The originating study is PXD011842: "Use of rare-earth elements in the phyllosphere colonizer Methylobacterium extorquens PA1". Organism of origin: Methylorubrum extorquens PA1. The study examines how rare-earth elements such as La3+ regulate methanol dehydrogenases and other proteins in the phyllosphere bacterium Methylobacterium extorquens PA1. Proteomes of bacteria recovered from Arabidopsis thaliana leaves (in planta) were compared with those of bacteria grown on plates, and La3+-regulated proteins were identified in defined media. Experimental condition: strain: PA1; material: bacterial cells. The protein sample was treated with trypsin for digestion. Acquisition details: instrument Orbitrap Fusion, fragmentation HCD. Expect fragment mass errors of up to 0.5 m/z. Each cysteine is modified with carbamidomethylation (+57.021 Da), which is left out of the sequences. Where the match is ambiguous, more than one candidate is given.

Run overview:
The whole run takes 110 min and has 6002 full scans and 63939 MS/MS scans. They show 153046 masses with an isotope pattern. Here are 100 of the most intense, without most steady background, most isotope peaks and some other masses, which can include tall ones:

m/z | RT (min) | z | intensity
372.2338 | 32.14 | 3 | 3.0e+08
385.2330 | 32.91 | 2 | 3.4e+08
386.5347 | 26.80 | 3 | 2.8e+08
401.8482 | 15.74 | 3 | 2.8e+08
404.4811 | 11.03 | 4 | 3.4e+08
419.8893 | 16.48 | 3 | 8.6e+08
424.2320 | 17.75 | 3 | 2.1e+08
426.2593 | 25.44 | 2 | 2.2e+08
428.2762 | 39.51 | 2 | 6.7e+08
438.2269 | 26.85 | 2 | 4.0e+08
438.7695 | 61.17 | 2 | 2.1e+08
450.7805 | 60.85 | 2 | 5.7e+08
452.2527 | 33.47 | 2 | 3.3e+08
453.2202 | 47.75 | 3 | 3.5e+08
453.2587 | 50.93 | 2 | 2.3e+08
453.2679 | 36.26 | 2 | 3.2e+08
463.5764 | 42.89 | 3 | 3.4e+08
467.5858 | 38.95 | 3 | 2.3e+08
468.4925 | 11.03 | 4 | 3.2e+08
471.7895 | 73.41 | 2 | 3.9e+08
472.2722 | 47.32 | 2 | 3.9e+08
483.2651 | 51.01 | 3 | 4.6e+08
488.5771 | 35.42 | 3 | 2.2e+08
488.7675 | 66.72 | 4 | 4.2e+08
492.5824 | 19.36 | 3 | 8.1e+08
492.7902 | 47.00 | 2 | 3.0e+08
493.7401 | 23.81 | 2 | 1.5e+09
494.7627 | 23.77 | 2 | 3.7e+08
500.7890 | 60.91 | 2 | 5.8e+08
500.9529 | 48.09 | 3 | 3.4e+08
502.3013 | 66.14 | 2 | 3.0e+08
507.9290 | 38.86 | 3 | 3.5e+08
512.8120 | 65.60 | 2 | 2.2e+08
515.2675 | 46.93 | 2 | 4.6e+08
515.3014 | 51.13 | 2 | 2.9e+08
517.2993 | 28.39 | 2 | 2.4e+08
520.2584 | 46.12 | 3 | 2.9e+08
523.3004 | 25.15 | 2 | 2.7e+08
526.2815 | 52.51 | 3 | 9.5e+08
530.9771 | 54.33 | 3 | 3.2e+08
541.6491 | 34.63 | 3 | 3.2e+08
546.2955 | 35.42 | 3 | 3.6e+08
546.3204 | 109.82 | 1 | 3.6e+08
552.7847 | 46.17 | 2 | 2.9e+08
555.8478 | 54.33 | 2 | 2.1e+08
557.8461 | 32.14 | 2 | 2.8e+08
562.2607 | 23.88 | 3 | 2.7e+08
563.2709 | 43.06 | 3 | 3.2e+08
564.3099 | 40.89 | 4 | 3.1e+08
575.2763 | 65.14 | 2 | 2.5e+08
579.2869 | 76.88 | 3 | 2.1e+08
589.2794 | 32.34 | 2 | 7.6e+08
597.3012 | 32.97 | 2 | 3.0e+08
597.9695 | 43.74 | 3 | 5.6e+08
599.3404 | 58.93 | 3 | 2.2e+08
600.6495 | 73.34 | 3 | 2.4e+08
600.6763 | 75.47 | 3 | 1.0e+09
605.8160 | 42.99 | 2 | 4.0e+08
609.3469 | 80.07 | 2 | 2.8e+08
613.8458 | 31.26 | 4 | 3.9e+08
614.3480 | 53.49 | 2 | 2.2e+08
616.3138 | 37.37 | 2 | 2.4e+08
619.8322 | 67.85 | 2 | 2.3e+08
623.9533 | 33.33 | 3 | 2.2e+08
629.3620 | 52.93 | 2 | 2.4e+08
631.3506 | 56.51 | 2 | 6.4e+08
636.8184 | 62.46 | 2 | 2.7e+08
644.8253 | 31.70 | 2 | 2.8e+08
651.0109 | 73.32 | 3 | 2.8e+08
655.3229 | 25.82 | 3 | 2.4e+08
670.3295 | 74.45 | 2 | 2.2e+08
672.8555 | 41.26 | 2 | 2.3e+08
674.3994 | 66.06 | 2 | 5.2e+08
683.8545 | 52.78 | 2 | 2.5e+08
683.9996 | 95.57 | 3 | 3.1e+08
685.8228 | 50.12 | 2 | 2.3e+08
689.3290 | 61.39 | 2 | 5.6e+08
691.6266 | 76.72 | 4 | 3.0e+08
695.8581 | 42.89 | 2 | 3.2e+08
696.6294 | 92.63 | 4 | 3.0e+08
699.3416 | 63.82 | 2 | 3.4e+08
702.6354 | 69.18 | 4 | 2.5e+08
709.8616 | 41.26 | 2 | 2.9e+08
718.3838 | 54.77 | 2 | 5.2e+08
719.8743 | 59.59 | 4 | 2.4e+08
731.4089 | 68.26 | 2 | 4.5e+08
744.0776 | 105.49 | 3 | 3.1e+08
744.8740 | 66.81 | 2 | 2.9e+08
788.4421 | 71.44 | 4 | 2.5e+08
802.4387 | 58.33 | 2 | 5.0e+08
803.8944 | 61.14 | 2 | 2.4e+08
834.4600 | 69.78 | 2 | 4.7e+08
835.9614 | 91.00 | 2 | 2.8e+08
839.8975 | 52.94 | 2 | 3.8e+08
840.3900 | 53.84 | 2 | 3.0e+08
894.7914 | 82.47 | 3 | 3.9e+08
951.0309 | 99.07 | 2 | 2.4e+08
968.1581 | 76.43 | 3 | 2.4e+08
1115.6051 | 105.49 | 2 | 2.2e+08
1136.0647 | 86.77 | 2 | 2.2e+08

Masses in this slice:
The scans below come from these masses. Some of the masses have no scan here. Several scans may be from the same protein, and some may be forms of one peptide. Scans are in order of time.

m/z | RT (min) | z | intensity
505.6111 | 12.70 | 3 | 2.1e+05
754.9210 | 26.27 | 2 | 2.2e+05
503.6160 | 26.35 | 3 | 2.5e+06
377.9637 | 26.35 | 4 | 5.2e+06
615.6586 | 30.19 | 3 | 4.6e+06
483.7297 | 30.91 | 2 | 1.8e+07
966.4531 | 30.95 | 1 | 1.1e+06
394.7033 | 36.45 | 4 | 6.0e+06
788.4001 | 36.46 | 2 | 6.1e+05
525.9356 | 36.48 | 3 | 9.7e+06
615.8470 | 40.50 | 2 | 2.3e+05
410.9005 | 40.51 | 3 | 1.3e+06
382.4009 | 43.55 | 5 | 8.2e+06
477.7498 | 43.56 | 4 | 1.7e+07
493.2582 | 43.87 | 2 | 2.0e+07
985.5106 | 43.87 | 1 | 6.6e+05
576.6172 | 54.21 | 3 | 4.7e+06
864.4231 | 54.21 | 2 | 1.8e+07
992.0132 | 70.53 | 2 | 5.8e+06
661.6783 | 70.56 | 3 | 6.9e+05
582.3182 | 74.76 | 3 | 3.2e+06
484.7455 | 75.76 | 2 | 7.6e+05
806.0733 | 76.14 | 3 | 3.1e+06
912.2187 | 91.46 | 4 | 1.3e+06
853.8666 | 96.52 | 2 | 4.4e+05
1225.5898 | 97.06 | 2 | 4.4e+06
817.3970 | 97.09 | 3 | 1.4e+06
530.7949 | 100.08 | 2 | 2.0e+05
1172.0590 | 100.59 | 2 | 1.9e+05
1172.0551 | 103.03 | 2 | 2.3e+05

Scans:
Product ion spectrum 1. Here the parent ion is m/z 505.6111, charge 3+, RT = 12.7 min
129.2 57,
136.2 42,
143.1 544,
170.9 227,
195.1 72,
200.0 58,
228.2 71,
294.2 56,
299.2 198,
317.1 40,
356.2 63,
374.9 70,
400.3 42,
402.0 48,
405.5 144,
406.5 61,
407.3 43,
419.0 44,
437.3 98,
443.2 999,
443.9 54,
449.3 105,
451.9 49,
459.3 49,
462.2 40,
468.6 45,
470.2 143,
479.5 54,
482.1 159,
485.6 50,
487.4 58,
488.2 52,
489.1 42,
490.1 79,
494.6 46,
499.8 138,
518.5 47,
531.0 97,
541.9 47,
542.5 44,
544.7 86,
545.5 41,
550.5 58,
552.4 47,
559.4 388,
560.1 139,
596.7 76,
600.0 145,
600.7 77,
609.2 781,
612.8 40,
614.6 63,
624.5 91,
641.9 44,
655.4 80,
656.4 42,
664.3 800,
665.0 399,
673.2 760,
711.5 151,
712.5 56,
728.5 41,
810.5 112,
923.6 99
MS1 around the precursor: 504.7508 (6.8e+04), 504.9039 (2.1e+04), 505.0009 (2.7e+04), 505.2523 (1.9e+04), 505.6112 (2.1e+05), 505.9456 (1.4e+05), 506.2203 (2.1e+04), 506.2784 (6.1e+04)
Identified fragments: no ion series assigned
Shortlist: no peptide assigned

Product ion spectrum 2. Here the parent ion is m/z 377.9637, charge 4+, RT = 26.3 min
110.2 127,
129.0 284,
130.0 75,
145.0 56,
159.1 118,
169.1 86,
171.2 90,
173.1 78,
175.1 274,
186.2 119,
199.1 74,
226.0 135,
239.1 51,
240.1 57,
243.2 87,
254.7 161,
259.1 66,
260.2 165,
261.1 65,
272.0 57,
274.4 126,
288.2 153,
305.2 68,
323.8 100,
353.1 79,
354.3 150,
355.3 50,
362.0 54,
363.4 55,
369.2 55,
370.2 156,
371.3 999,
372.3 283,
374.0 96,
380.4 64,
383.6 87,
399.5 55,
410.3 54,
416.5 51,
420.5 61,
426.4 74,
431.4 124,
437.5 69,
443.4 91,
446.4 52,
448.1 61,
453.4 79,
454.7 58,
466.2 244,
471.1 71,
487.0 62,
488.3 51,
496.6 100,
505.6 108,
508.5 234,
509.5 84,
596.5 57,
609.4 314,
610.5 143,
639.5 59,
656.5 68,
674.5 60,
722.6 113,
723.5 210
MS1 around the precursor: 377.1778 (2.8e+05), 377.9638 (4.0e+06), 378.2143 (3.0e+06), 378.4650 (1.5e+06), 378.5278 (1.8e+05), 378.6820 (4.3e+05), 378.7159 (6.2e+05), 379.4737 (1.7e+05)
Identified fragments: H immonium = 110.2 | W immonium = 159.1 | y1 = 175.1 | y3++ = 186.2 | y4++ = 254.7 | y2 = 274.4 | y3-NH3 or b4-H2O = 354.3 | y6++ = 362.0 | y3 = 371.3 | y12+++ = 466.2 | y8++ = 505.6 | y4 = 508.5 | y4 isotope = 509.5 | y5 = 609.4 | y5 isotope = 610.5 | y6 = 722.6
Shortlist:
* ISGNKTWITHPVR	near certain, 99%
Protein: Acyl-CoA dehydrogenase family protein (KEC54_12600, A0AAX3WN27, Methylorubrum extorquens)

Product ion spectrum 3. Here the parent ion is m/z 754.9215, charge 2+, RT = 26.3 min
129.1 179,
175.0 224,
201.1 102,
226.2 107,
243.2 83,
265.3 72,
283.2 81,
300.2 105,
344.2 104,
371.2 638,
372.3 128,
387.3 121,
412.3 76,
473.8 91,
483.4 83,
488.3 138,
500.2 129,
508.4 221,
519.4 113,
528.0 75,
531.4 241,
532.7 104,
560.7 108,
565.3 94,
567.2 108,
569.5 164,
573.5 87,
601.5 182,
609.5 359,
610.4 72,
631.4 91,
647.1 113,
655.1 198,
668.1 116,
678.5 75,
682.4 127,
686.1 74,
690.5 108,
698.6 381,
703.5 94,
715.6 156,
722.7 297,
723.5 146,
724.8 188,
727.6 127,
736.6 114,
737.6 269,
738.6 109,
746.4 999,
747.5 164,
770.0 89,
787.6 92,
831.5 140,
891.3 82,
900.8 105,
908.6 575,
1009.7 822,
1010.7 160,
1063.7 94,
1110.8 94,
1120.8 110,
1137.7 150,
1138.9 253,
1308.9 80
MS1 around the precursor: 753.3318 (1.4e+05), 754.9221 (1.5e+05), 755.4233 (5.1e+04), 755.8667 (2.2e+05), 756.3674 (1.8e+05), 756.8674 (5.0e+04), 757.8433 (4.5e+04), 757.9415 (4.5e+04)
The same neutral mass as scan 2, at another charge and at about the same time. The peaks in common include scan 2's y1, y3, y4, y5 and y6.
Identified fragments: y1 = 175.0 | b2 = 201.1 | a4 = 344.2 | y3 = 371.2 | b5-NH3 = 483.4 | b5 = 500.2 | y4 = 508.4 | y9++ = 569.5 | b6 = 601.5 | y5 = 609.5 | y5 isotope = 610.4 | y11++ = 655.1 | b12++ = 668.1 | y12++ = 698.6 | y6 = 722.7 | y6 isotope = 723.5 | b7 = 787.6 | y7 = 908.6 | y8 = 1009.7 | y8 isotope = 1010.7 | b10-H2O or y9-NH3 = 1120.8 | y9 = 1137.7 | b10 = 1138.9 | y11 = 1308.9
Shortlist:
* ISGNKTWITHPVR	near certain, 99%
Protein: Acyl-CoA dehydrogenase family protein (KEC54_12600, A0AAX3WN27, Methylorubrum extorquens)

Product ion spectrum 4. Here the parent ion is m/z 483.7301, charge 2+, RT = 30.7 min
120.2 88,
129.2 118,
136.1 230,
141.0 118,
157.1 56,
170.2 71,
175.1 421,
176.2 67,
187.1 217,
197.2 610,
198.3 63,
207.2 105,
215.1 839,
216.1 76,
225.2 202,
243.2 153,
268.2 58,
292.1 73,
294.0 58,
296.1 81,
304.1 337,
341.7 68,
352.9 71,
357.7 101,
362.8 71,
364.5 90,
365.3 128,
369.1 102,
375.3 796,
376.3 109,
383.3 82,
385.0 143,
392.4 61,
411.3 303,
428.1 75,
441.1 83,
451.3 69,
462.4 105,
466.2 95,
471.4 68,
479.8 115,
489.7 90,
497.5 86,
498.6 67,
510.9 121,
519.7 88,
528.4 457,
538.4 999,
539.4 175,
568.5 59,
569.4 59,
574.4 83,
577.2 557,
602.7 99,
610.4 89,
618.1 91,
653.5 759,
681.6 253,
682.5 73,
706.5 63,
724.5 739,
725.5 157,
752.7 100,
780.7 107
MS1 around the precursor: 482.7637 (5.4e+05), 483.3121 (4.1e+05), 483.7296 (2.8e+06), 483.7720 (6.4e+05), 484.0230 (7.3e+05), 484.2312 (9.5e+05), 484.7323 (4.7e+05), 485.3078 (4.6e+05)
Identified fragments: Y immonium = 136.1 | y1-H2O = 157.1 | y1 = 175.1 | a2 = 215.1 | b2-H2O = 225.2 | b2 = 243.2 | b3-H2O = 296.1 | y2 = 304.1 | y6++ = 362.8 | y3 = 375.3 | y3 isotope = 376.3 | b4-H2O = 411.3 | y4 = 538.4 | y4 isotope = 539.4 | b5-H2O = 574.4 | y5 = 653.5 | y6-H2O = 706.5 | y6 = 724.5 | y6 isotope = 725.5
Shortlist:
* ELADYAER	near certain, 99%
Protein: Acyl-CoA dehydrogenase family protein (KEC54_12600, A0AAX3WN27, Methylorubrum extorquens)

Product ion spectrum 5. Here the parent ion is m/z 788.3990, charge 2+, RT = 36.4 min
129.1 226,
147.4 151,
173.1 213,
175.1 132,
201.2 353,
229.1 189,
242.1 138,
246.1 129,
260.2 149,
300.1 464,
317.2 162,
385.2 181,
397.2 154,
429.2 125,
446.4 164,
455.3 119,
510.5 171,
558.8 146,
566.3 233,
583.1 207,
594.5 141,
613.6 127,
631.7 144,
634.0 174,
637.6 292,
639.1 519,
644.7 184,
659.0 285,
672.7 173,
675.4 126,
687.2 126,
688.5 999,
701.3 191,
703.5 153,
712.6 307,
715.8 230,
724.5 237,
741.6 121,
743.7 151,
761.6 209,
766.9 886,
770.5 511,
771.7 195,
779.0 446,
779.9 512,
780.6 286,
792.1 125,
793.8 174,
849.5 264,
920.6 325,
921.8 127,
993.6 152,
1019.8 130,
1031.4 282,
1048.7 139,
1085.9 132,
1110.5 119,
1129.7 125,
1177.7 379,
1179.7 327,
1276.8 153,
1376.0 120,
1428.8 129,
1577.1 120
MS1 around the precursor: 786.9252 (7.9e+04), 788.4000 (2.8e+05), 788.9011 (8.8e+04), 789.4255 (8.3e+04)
Identified fragments: y1-H2O = 129.1 | y1 = 147.4 | a2 = 173.1 | b2 = 201.2 | y2-H2O = 242.1 | y2 = 260.2 | b3 = 300.1 | y3 = 397.2 | b5-H2O = 510.5 | y10++ = 639.1 | b11++ = 659.0 | y11++ = 688.5 | y5 = 712.6 | p-H2O++ = 779.9 | y6 = 849.5 | y7 = 920.6 | y7 isotope = 921.8 | b9 = 993.6 | y8 = 1048.7 | y9 = 1177.7 | b10 = 1179.7 | y10 = 1276.8 | y11 = 1376.0
Shortlist:
* AEVVEQAHEWHLK	near certain, 99%
Protein: Acyl-CoA dehydrogenase family protein (KEC54_12600, A0AAX3WN27, Methylorubrum extorquens)

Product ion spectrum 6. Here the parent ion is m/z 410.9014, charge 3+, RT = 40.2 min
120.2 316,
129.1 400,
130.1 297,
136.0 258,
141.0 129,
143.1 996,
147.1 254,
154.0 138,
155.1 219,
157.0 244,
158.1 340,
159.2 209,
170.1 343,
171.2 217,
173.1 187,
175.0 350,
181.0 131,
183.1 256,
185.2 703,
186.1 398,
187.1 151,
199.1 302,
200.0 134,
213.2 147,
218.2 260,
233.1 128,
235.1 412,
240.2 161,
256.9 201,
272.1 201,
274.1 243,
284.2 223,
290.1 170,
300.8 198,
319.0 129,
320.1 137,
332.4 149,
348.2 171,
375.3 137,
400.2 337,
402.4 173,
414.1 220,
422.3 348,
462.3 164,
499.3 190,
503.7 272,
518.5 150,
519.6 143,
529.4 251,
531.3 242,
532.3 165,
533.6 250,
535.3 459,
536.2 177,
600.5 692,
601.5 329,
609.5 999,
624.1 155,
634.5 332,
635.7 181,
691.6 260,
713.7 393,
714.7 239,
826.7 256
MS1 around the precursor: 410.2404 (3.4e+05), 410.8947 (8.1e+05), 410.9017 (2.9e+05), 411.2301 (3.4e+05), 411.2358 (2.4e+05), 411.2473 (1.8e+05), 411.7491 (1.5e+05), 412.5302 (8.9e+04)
Identified fragments: a2 = 143.1 | y1 = 175.0 | b3-H2O = 240.2 | y2 = 272.1 | y5++ = 300.8 | y3 = 400.2 | y7++ = 414.1 | b5 = 518.5 | y4 = 529.4 | y9++ = 531.3 | y5 = 600.5 | y5 isotope = 601.5 | y6 = 713.7 | y6 isotope = 714.7 | y7 = 826.7
Shortlist:
* GLSM(+15.99)LIAEKPR	near certain, 98%
Protein: Acyl-CoA dehydrogenase family protein (KEC54_12600, A0AAX3WN27, Methylorubrum extorquens)

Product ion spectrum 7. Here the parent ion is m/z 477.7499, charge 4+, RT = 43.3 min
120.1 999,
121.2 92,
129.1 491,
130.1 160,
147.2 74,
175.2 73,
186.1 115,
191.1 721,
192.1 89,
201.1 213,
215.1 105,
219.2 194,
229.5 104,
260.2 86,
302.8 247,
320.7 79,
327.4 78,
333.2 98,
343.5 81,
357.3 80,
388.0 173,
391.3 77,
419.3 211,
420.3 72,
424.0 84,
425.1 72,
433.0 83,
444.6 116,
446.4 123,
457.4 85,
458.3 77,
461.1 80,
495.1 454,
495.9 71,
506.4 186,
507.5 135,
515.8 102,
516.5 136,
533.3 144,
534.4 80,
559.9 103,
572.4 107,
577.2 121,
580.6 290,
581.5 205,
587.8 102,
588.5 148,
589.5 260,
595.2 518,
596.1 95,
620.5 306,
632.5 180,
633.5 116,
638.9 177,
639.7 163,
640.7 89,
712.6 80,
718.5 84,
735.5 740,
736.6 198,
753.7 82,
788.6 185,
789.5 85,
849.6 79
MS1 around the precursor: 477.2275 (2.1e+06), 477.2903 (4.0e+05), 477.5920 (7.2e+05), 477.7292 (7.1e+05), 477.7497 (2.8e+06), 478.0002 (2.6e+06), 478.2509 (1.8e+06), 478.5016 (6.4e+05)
Against scan 5, this peptide measures about 332.19 Da heavier. Recurring here: that scan's y1, y2, y5, y6 and y10++. Shifted by that mass: scan 5's b2 to 533.3 (b5 here), b3 to 632.5 (b6 here).
Identified fragments: F immonium = 120.1 | y1-H2O = 129.1 | y1 = 147.2 | y2 = 260.2 | b3 = 333.2 | b9++ = 495.1 | b5 = 533.3 | y9++ = 589.5 | b6 = 632.5 | y10++ = 638.9 | y5 = 712.6 | y13++ = 788.6 | y6 = 849.6
Shortlist:
* FGKAEVVEQAHEWHLK	near certain, 99%
Protein: Acyl-CoA dehydrogenase family protein (KEC54_12600, A0AAX3WN27, Methylorubrum extorquens)

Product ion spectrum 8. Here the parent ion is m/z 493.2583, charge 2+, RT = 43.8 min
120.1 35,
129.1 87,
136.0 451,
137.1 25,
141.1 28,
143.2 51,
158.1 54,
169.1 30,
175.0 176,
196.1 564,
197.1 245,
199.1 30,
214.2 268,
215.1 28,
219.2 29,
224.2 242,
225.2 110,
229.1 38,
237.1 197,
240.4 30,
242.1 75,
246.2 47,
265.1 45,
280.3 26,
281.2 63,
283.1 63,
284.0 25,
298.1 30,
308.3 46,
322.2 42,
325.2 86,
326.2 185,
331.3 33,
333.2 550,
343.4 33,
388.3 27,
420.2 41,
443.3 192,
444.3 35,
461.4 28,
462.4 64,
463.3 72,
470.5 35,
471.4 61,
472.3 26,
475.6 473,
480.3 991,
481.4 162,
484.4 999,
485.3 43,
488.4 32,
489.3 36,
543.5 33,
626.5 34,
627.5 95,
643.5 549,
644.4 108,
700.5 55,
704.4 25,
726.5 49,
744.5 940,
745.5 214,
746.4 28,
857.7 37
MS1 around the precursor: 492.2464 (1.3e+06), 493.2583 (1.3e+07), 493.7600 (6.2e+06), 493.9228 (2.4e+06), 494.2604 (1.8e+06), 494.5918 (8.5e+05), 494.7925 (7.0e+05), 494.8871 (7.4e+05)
Identified fragments: F immonium = 120.1 | Y immonium = 136.0 | y1-NH3 = 158.1 | y1 = 175.0 | a2 = 214.2 | b2-H2O = 224.2 | y2-NH3 = 229.1 | b2 = 242.1 | y2 = 246.2 | b3-H2O = 325.2 | b3-NH3 = 326.2 | y3 = 333.2 | b3 = 343.4 | y4-NH3 = 463.3 | y4 = 480.3 | y4 isotope = 481.4 | p-H2O++ = 484.4 | b4-NH3 = 489.3 | y5 = 643.5 | y5 isotope = 644.4 | y6 = 744.5 | y6 isotope = 745.5
Shortlist:
* QLTYFSAR	near certain, 99%
Protein: Acyl-CoA dehydrogenase family protein (KEC54_12600, A0AAX3WN27, Methylorubrum extorquens)

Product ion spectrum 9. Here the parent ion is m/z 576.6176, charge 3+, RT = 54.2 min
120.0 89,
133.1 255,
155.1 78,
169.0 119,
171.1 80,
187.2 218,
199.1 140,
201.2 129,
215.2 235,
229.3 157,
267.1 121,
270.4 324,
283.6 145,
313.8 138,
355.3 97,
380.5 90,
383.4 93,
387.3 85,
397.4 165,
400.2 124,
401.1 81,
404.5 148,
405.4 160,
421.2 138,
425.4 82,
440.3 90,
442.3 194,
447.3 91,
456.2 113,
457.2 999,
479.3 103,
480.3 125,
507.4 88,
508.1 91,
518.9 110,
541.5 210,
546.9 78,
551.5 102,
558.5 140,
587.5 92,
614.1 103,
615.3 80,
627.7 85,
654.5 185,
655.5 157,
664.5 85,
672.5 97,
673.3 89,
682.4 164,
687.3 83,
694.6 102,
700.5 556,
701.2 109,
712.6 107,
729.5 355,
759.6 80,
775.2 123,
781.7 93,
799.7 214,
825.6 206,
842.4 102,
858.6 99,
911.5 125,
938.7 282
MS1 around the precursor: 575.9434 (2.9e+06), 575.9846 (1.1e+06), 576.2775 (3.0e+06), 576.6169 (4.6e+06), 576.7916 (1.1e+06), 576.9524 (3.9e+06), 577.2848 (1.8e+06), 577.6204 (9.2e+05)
Identified fragments: b3 = 270.4 | b4 = 383.4 | y4 = 457.2 | b5-H2O = 480.3 | b6-H2O = 551.5 | y5 = 558.5 | y6-H2O = 654.5 | y6 = 672.5 | b7-H2O = 682.4 | b7 = 700.5 | y7 = 729.5 | b8 = 799.7 | y8 = 858.6
Shortlist:
* TPAIDAMVAEGNTPANR	near certain, 99%
Protein: Acyl-CoA dehydrogenase family protein (KEC54_12600, A0AAX3WN27, Methylorubrum extorquens)

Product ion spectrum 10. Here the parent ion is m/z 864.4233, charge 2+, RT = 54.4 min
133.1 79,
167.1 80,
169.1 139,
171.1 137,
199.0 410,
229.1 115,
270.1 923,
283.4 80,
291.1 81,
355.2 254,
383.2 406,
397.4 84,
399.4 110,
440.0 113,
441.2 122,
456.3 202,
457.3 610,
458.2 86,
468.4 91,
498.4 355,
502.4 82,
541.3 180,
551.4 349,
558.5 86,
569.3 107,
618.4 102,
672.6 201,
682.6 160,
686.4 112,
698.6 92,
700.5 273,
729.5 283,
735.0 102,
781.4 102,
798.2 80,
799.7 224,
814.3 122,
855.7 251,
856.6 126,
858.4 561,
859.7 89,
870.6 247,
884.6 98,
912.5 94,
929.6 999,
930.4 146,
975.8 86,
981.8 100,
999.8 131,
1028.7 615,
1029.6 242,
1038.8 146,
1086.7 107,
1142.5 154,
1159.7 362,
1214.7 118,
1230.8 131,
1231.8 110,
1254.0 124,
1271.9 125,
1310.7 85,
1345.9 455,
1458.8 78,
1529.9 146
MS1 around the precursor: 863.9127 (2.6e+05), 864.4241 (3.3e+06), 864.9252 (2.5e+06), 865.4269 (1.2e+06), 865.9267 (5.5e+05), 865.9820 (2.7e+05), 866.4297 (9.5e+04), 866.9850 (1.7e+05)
Same neutral mass as scan 9, in a different charge state and at about the same time. The peaks in common include scan 9's b3, b4, b7, b8, y4, y5, y7 and y8.
Identified fragments: a2 = 171.1 | b2 = 199.0 | b3 = 270.1 | b4 = 383.2 | y4 = 457.3 | y4 isotope = 458.2 | b5 = 498.4 | a6 or y5-NH3 = 541.3 | b6-H2O = 551.4 | y5 = 558.5 | b6 = 569.3 | y6 or a7 = 672.6 | b7-H2O = 682.6 | b7 = 700.5 | y7 = 729.5 | b8-H2O = 781.4 | b8 = 799.7 | y16++ = 814.3 | p-H2O++ = 855.7 | y8 = 858.4 | b9 = 870.6 | y9-NH3 = 912.5 | y9 = 929.6 | y9 isotope = 930.4 | b10 = 999.8 | y10 = 1028.7 | y10 isotope = 1029.6 | y11 = 1159.7 | y12 = 1230.8 | y12 isotope = 1231.8 | b13 = 1271.9 | y13 = 1345.9 | y14 = 1458.8 | y15 = 1529.9
Shortlist:
* TPAIDAMVAEGNTPANR	near certain, 99%
Protein: Acyl-CoA dehydrogenase family protein (KEC54_12600, A0AAX3WN27, Methylorubrum extorquens)

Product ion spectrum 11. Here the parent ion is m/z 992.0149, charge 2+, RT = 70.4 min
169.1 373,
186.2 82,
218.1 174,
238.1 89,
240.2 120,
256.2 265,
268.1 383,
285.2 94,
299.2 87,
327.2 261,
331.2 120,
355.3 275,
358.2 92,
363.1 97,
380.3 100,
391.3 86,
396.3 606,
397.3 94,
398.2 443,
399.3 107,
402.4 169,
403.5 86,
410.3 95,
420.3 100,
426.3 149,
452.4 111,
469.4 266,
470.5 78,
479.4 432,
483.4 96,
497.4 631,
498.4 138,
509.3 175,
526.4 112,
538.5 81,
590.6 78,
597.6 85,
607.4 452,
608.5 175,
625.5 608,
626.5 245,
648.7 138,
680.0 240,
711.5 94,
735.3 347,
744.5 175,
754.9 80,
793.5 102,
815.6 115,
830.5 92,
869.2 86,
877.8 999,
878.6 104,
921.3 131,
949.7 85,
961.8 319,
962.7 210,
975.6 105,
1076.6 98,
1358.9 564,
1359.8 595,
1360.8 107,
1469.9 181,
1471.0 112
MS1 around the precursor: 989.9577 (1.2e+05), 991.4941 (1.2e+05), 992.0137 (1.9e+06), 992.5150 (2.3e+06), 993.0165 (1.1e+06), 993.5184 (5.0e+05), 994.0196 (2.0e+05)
Identified fragments: y2 = 218.1 | a4 = 299.2 | b4 = 327.2 | y3 = 331.2 | b5-H2O = 380.3 | b5 = 398.2 | b5 isotope = 399.3 | y4 = 402.4 | a6 = 469.4 | b6-H2O = 479.4 | y5-H2O = 483.4 | b6 = 497.4 | b6 isotope = 498.4 | a7 = 597.6 | b7-H2O = 607.4 | b7 = 625.5 | b7 isotope = 626.5 | y6 = 648.7 | y13++ = 680.0 | b9 = 793.5 | y17++ = 877.8 | y18++ = 921.3 | y9 = 961.8 | y9 isotope = 962.7 | y10 = 1076.6 | y13 = 1358.9 | y13 isotope = 1359.8 | y14-NH3 = 1469.9 | y14-NH3 isotope = 1471.0
Shortlist:
* AASPAVQPANDPTDFVALAK	near certain, 99%
Protein: Acyl-CoA dehydrogenase family protein (KEC54_12600, A0AAX3WN27, Methylorubrum extorquens)

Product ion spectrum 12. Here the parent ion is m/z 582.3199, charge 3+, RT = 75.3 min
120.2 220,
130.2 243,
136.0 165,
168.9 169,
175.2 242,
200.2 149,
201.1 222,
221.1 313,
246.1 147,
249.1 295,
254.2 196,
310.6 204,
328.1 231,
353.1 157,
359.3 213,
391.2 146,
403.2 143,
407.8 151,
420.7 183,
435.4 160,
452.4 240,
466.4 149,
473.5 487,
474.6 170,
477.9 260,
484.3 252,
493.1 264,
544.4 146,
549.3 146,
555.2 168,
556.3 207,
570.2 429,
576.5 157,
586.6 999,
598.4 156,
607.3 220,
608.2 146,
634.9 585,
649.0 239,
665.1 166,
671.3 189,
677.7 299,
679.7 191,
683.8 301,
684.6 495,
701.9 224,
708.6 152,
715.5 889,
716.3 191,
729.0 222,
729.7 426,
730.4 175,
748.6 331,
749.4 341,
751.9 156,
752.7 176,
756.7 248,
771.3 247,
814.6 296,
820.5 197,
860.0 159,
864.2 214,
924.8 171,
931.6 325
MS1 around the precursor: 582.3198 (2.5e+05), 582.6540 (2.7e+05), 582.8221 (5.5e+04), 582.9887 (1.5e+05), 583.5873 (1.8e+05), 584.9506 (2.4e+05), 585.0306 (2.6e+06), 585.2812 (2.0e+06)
Identified fragments: y1 = 175.2 | y3 = 359.3 | y7++ = 407.8 | b9++ = 466.4 | y4 = 473.5 | y4 isotope = 474.6 | p-H2O+++ = 576.5 | y5 = 586.6 | b6 = 598.4 | y6 = 715.5 | y6 isotope = 716.3 | y13++ = 730.4 | y7 = 814.6 | b9 = 931.6
Shortlist:
* VADKLAMMAVEINIAR	near certain, 99%
Protein: Acyl-CoA dehydrogenase family protein (KEC54_12600, A0AAX3WN27, Methylorubrum extorquens)

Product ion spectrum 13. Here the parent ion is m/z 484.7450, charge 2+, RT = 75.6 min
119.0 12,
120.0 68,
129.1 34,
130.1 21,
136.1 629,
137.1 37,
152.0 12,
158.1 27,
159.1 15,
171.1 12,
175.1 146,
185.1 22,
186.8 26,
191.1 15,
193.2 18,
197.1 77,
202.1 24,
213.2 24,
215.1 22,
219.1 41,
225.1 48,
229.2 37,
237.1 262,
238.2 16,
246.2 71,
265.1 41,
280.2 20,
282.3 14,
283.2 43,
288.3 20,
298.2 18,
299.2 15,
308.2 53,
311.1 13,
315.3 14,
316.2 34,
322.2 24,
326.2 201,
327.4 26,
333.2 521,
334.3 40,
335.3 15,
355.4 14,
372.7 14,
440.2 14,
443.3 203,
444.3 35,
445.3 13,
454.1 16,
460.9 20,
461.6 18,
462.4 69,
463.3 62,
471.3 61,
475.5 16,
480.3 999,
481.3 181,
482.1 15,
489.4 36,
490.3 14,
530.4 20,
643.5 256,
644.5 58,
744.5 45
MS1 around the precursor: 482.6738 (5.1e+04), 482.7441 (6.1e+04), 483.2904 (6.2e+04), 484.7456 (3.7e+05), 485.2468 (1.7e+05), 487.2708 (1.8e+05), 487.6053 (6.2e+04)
Against scan 8, this peptide measures about 17.03 Da lighter. Recurring here: scan 8's y1, y2, y3, y4, y5 and y6. Shifted by that mass: scan 8's b2 to 225.1, b3 to 326.2.
Identified fragments: Y immonium = 136.1 | y1-NH3 = 158.1 | y1 = 175.1 | a2 = 197.1 | b2 = 225.1 | y2-NH3 = 229.2 | y2 = 246.2 | b3-H2O = 308.2 | y3-NH3 = 316.2 | y5++ = 322.2 | b3 = 326.2 | y3 = 333.2 | b4-H2O = 471.3 | y4 = 480.3 | y4 isotope = 481.3 | b4 = 489.4 | b4 isotope = 490.3 | y5 = 643.5 | y5 isotope = 644.5 | y6 = 744.5
Shortlist:
* (-17.03)-QLTYFSAR	near certain, 99%
Protein: Acyl-CoA dehydrogenase family protein (KEC54_12600, A0AAX3WN27, Methylorubrum extorquens)

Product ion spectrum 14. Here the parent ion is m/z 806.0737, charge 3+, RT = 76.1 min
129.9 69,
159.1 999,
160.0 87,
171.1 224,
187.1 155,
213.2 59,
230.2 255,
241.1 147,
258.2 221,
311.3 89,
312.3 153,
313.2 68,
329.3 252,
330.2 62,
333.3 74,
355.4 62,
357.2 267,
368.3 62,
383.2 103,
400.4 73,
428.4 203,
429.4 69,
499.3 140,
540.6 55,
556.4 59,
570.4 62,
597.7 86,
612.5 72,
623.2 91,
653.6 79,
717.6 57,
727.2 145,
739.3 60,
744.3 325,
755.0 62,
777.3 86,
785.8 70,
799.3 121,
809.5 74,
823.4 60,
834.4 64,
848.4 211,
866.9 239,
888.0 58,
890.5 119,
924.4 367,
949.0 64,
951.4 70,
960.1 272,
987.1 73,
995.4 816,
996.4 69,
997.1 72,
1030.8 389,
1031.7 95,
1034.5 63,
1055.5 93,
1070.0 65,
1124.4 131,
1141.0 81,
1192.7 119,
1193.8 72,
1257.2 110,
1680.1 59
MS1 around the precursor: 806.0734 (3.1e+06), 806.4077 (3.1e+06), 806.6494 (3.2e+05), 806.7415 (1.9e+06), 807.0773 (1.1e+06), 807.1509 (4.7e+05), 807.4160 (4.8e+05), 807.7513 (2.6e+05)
Identified fragments: W immonium = 159.1 | b2 = 171.1 | y5++ = 312.3 | a3 = 329.3 | b3 = 357.2 | b4 = 428.4 | b4 isotope = 429.4 | b5 = 499.3 | b11++ = 556.4 | b6 = 570.4 | y5 = 623.2 | y12++ = 653.6 | y13++ = 717.6 | b8 = 799.3 | y16++ = 866.9 | y17++ = 924.4 | y19++ = 995.4 | y20++ = 1030.8 | y10 = 1055.5 | y11 = 1192.7 | y11 isotope = 1193.8
Shortlist:
* VAWAAADNALQIHGGNGFALEYK	near certain, 99%
Protein: Acyl-CoA dehydrogenase family protein (KEC54_12600, A0AAX3WN27, Methylorubrum extorquens)

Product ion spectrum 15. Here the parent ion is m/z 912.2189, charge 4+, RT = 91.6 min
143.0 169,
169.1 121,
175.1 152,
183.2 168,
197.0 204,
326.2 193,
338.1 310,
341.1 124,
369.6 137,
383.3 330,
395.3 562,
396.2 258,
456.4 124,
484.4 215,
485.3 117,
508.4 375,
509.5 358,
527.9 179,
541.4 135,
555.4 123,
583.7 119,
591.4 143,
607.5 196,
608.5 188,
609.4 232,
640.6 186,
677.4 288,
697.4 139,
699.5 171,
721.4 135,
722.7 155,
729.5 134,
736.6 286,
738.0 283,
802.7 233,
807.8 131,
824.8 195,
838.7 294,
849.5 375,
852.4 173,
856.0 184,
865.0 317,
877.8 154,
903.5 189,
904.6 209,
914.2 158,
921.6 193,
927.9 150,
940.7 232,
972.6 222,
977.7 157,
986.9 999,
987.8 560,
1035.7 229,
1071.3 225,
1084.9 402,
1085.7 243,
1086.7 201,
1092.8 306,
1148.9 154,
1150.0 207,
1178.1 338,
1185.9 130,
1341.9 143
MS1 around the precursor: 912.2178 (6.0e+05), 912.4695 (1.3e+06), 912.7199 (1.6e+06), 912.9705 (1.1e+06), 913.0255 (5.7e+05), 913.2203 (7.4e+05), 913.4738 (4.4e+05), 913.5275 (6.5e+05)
Identified fragments: y1 = 175.1 | y2 = 338.1 | y3 = 395.3 | y4 = 508.4 | y5 = 607.5 | b17+++ = 609.4 | y6 = 736.6 | y7 = 849.5 | b24+++ = 852.4 | b18-H2O++ = 977.7 | b18++ = 986.9 | y9 = 1035.7 | b20++ or b31+++ = 1084.9 | y10 = 1092.8 | b22++ = 1178.1
Shortlist:
* GLSMLIAEKPRGTDEEPFPVEGLSGGEIEVLGYR	near certain, 99%
Protein: Acyl-CoA dehydrogenase family protein (KEC54_12600, A0AAX3WN27, Methylorubrum extorquens)

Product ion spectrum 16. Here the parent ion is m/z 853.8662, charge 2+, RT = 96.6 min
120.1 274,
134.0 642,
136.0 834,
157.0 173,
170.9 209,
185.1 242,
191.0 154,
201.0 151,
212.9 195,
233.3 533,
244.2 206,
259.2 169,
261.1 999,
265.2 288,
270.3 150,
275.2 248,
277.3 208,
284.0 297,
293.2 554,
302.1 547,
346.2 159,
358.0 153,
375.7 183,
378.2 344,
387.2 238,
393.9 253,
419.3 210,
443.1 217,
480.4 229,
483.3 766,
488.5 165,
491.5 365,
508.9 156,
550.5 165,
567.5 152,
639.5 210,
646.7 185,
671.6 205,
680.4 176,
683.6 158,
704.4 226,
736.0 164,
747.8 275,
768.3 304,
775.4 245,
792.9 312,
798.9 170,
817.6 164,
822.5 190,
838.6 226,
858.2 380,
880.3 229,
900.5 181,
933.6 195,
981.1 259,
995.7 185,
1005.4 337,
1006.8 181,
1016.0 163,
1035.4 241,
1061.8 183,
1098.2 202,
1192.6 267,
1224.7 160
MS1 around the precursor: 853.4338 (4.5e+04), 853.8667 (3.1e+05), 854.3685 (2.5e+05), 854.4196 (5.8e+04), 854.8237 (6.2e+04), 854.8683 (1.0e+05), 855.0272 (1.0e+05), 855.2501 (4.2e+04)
Identified fragments: F immonium = 120.1 | y1 = 134.0 | Y immonium = 136.0 | y2 = 191.0 | a2 = 233.3 | b2 = 261.1 | y3-H2O = 302.1 | y4 = 483.3 | b4 = 491.5 | b7 = 838.6 | b10 = 1224.7
Shortlist:
* IFETPYSWAEYEGD	near certain, 99%
Protein: 6-carboxy-5,6,7,8-tetrahydropterin synthase (queD, A0A1S1P5U8, Methylorubrum extorquens)

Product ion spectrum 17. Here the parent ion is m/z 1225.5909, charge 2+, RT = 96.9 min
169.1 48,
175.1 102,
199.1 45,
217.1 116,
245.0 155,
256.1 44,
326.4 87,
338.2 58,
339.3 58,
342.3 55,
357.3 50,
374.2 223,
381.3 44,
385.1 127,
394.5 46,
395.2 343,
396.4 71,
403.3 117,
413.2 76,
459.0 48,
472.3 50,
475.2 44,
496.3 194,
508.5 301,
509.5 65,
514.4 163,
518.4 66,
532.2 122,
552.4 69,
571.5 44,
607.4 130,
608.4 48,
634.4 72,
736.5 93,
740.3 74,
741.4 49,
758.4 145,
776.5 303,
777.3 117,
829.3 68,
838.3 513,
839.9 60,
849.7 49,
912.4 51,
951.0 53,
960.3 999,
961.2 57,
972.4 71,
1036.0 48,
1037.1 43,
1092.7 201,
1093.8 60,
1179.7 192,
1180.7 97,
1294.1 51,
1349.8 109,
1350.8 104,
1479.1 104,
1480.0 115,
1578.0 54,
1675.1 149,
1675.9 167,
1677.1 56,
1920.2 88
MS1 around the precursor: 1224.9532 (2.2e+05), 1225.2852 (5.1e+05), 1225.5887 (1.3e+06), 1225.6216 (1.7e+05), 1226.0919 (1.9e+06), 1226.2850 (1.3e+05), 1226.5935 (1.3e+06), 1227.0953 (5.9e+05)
Against scan 15, this peptide measures about 1195.68 Da lighter. The peaks in common include scan 15's y1, y2, y3, y4, y5, y6, y7 and y10.
Identified fragments: y1 = 175.1 | b3-H2O = 256.1 | y2 = 338.2 | b4-H2O = 385.1 | y3 = 395.2 | y3 isotope = 396.4 | b4 = 403.3 | y4 = 508.5 | y4 isotope = 509.5 | b5-H2O = 514.4 | b5 = 532.2 | y5 = 607.4 | y5 isotope = 608.4 | y6 = 736.5 | y14++ = 740.3 | b7-H2O = 758.4 | b7 = 776.5 | b7 isotope = 777.3 | y16-H2O++ = 829.3 | y16++ = 838.3 | y7 = 849.7 | y18++ = 960.3 | b9 = 972.4 | y10 = 1092.7 | y10 isotope = 1093.8 | y11 = 1179.7 | y11 isotope = 1180.7 | y13 = 1349.8 | y13 isotope = 1350.8 | y14 = 1479.1 | y14 isotope = 1480.0 | y15 = 1578.0 | y16 = 1675.1 | y16 isotope = 1675.9
Shortlist:
* GTDEEPFPVEGLSGGEIEVLGYR	near certain, 99%
Protein: Acyl-CoA dehydrogenase family protein (KEC54_12600, A0AAX3WN27, Methylorubrum extorquens)

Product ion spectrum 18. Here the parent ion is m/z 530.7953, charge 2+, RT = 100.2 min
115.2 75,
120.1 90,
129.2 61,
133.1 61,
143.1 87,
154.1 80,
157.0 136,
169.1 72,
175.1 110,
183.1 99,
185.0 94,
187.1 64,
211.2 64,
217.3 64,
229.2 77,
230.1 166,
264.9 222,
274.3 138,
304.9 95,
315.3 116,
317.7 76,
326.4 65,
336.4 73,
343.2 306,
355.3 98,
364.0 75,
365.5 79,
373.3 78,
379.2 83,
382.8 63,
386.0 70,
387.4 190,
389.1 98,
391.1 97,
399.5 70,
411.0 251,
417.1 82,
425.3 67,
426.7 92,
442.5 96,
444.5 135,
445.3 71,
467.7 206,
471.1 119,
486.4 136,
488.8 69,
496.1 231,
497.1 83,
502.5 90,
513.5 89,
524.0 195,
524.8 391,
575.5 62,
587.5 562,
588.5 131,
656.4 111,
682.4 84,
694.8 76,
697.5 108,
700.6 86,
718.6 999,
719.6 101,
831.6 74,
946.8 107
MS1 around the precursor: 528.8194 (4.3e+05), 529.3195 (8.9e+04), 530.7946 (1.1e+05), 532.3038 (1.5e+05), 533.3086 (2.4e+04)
Identified fragments: b1 = 115.2 | y1 = 175.1 | b2 = 230.1 | y2 = 274.3 | a3 = 315.3 | b3 = 343.2 | y3 = 387.4 | y4 = 486.4 | b5 = 575.5 | y5 = 587.5 | y5 isotope = 588.5 | b6-H2O = 656.4 | y6-H2O = 700.6 | y6 = 718.6 | y6 isotope = 719.6 | y7 = 831.6 | y8 = 946.8
Shortlist:
* (+43.01)-ADIMTVLVR	very likely, 85%
Protein: Acyl-CoA dehydrogenase family protein (KEC54_12600, A0AAX3WN27, Methylorubrum extorquens)

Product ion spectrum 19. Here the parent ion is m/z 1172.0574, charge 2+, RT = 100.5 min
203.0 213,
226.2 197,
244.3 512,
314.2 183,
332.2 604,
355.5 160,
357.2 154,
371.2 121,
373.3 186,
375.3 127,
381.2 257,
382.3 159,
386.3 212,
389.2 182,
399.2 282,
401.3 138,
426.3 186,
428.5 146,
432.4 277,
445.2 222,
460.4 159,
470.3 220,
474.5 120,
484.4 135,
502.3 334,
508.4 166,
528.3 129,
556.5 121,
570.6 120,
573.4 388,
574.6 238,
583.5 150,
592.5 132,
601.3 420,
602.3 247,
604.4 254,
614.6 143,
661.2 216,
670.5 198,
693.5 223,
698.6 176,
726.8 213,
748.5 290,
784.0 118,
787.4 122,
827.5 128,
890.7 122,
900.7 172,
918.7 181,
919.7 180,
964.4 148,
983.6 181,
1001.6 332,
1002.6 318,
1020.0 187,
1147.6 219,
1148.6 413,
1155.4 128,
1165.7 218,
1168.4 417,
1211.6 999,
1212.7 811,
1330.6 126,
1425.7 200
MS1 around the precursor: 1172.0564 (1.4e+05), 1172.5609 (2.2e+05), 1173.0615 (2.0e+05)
Identified fragments: b2 = 203.0 | y2-H2O = 226.2 | y2 = 244.3 | b3-H2O = 314.2 | b3 = 332.2 | y3 = 375.3 | y4 = 432.4 | b4 = 445.2 | b5-H2O = 484.4 | b5 = 502.3 | a6 = 573.4 | b6 = 601.3 | y7 = 693.5 | b7 = 748.5 | b8-H2O = 787.4 | b9 = 918.7 | b10-H2O = 1001.6 | y11 = 1211.6 | y11 isotope = 1212.7 | y13 = 1425.7
Shortlist:
* MAELGVFGITIPEEYGGM(+15.99)GMPK	toss-up, 50%
* MAELGVFGLTIPEEYGGM(+15.99)GMPK	toss-up, 50%
Leucine and isoleucine cannot be told apart here.
Protein: Acyl-CoA dehydrogenase family protein (KEC54_12600, A0AAX3WN27, Methylorubrum extorquens)

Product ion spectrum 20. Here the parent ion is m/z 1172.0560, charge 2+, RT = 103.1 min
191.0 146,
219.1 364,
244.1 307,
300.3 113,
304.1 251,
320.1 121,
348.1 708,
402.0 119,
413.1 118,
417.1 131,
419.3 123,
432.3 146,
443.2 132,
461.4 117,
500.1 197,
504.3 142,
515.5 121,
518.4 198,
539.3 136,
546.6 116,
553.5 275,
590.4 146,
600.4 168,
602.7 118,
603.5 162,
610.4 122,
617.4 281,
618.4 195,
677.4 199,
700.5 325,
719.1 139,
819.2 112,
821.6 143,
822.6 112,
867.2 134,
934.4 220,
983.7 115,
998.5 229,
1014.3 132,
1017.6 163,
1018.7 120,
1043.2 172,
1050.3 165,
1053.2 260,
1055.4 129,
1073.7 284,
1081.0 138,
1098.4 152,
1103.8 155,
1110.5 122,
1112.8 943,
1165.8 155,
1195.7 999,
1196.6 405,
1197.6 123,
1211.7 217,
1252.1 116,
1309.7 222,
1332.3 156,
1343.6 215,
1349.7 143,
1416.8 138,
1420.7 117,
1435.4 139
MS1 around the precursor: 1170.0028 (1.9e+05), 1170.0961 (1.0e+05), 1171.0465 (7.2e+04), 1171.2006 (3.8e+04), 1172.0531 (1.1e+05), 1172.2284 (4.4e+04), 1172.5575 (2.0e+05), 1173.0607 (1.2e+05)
Identified fragments: a2 = 191.0 | b2 = 219.1 | y2 = 244.1 | a3 = 320.1 | b3 = 348.1 | y4 = 432.3 | b4-H2O = 443.2 | b4 = 461.4 | b5 = 518.4 | b6 = 617.4 | y7 = 677.4 | b8 = 821.6 | b9 = 934.4 | y19++ = 998.5 | b10-H2O = 1017.6 | b10-H2O isotope = 1018.7 | y10 = 1098.4 | y11 = 1195.7 | y11 isotope = 1196.6
Shortlist:
* M(+15.99)AELGVFGITIPEEYGGMGMPK	toss-up, 50%
* M(+15.99)AELGVFGLTIPEEYGGMGMPK	toss-up, 50%
Leucine and isoleucine cannot be told apart here.
Protein: Acyl-CoA dehydrogenase family protein (KEC54_12600, A0AAX3WN27, Methylorubrum extorquens)

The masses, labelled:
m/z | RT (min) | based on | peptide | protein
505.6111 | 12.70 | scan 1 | no label | -
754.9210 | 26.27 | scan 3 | ISGNKTWITHPVR | Acyl-CoA dehydrogenase family protein (A0AAX3WN27)
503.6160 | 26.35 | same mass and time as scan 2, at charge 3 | ISGNKTWITHPVR | Acyl-CoA dehydrogenase family protein (A0AAX3WN27)
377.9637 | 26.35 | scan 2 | ISGNKTWITHPVR | Acyl-CoA dehydrogenase family protein (A0AAX3WN27)
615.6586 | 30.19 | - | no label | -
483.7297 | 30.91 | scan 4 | ELADYAER | Acyl-CoA dehydrogenase family protein (A0AAX3WN27)
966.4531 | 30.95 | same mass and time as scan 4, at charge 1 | ELADYAER | Acyl-CoA dehydrogenase family protein (A0AAX3WN27)
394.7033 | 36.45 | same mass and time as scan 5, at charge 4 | AEVVEQAHEWHLK | Acyl-CoA dehydrogenase family protein (A0AAX3WN27)
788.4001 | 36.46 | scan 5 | AEVVEQAHEWHLK | Acyl-CoA dehydrogenase family protein (A0AAX3WN27)
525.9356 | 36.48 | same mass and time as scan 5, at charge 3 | AEVVEQAHEWHLK | Acyl-CoA dehydrogenase family protein (A0AAX3WN27)
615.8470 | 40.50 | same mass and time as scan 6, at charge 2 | GLSM(+15.99)LIAEKPR | Acyl-CoA dehydrogenase family protein (A0AAX3WN27)
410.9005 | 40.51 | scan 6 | GLSM(+15.99)LIAEKPR | Acyl-CoA dehydrogenase family protein (A0AAX3WN27)
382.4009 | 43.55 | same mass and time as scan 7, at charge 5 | FGKAEVVEQAHEWHLK | Acyl-CoA dehydrogenase family protein (A0AAX3WN27)
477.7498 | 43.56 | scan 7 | FGKAEVVEQAHEWHLK | Acyl-CoA dehydrogenase family protein (A0AAX3WN27)
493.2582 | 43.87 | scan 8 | QLTYFSAR | Acyl-CoA dehydrogenase family protein (A0AAX3WN27)
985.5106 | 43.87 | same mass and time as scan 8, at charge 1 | QLTYFSAR | Acyl-CoA dehydrogenase family protein (A0AAX3WN27)
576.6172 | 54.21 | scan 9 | TPAIDAMVAEGNTPANR | Acyl-CoA dehydrogenase family protein (A0AAX3WN27)
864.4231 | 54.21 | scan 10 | TPAIDAMVAEGNTPANR | Acyl-CoA dehydrogenase family protein (A0AAX3WN27)
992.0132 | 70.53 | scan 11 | AASPAVQPANDPTDFVALAK | Acyl-CoA dehydrogenase family protein (A0AAX3WN27)
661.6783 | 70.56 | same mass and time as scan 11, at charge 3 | AASPAVQPANDPTDFVALAK | Acyl-CoA dehydrogenase family protein (A0AAX3WN27)
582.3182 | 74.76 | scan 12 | VADKLAMMAVEINIAR | Acyl-CoA dehydrogenase family protein (A0AAX3WN27)
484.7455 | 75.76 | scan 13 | (-17.03)-QLTYFSAR | Acyl-CoA dehydrogenase family protein (A0AAX3WN27)
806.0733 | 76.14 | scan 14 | VAWAAADNALQIHGGNGFALEYK | Acyl-CoA dehydrogenase family protein (A0AAX3WN27)
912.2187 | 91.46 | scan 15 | GLSMLIAEKPRGTDEEPFPVEGLSGGEIEVLGYR | Acyl-CoA dehydrogenase family protein (A0AAX3WN27)
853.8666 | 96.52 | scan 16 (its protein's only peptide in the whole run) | IFETPYSWAEYEGD | queD (rests on one peptide)
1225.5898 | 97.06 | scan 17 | GTDEEPFPVEGLSGGEIEVLGYR | Acyl-CoA dehydrogenase family protein (A0AAX3WN27)
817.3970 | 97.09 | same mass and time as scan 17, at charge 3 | GTDEEPFPVEGLSGGEIEVLGYR | Acyl-CoA dehydrogenase family protein (A0AAX3WN27)
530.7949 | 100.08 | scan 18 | (+43.01)-ADIMTVLVR | Acyl-CoA dehydrogenase family protein (A0AAX3WN27)
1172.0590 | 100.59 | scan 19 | MAELGVFGITIPEEYGGM(+15.99)GMPK (I or L uncertain) | Acyl-CoA dehydrogenase family protein (A0AAX3WN27)
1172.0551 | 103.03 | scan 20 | M(+15.99)AELGVFGITIPEEYGGMGMPK (I or L uncertain) | Acyl-CoA dehydrogenase family protein (A0AAX3WN27)

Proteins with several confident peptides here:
- Scans 2, 3, 4, 5, 6, 7, 8, 9, 10, 11, 12, 13, 14, 15, 17, 18, 19 and 20: 14 peptides of Acyl-CoA dehydrogenase family protein (KEC54_12600, A0AAX3WN27, Methylorubrum extorquens). These scans cover residues 2-21, 76-83, 138-154, 191-206, 218-239, 322-343, 353-386, 463-486 and 508-530 of its 562 residues.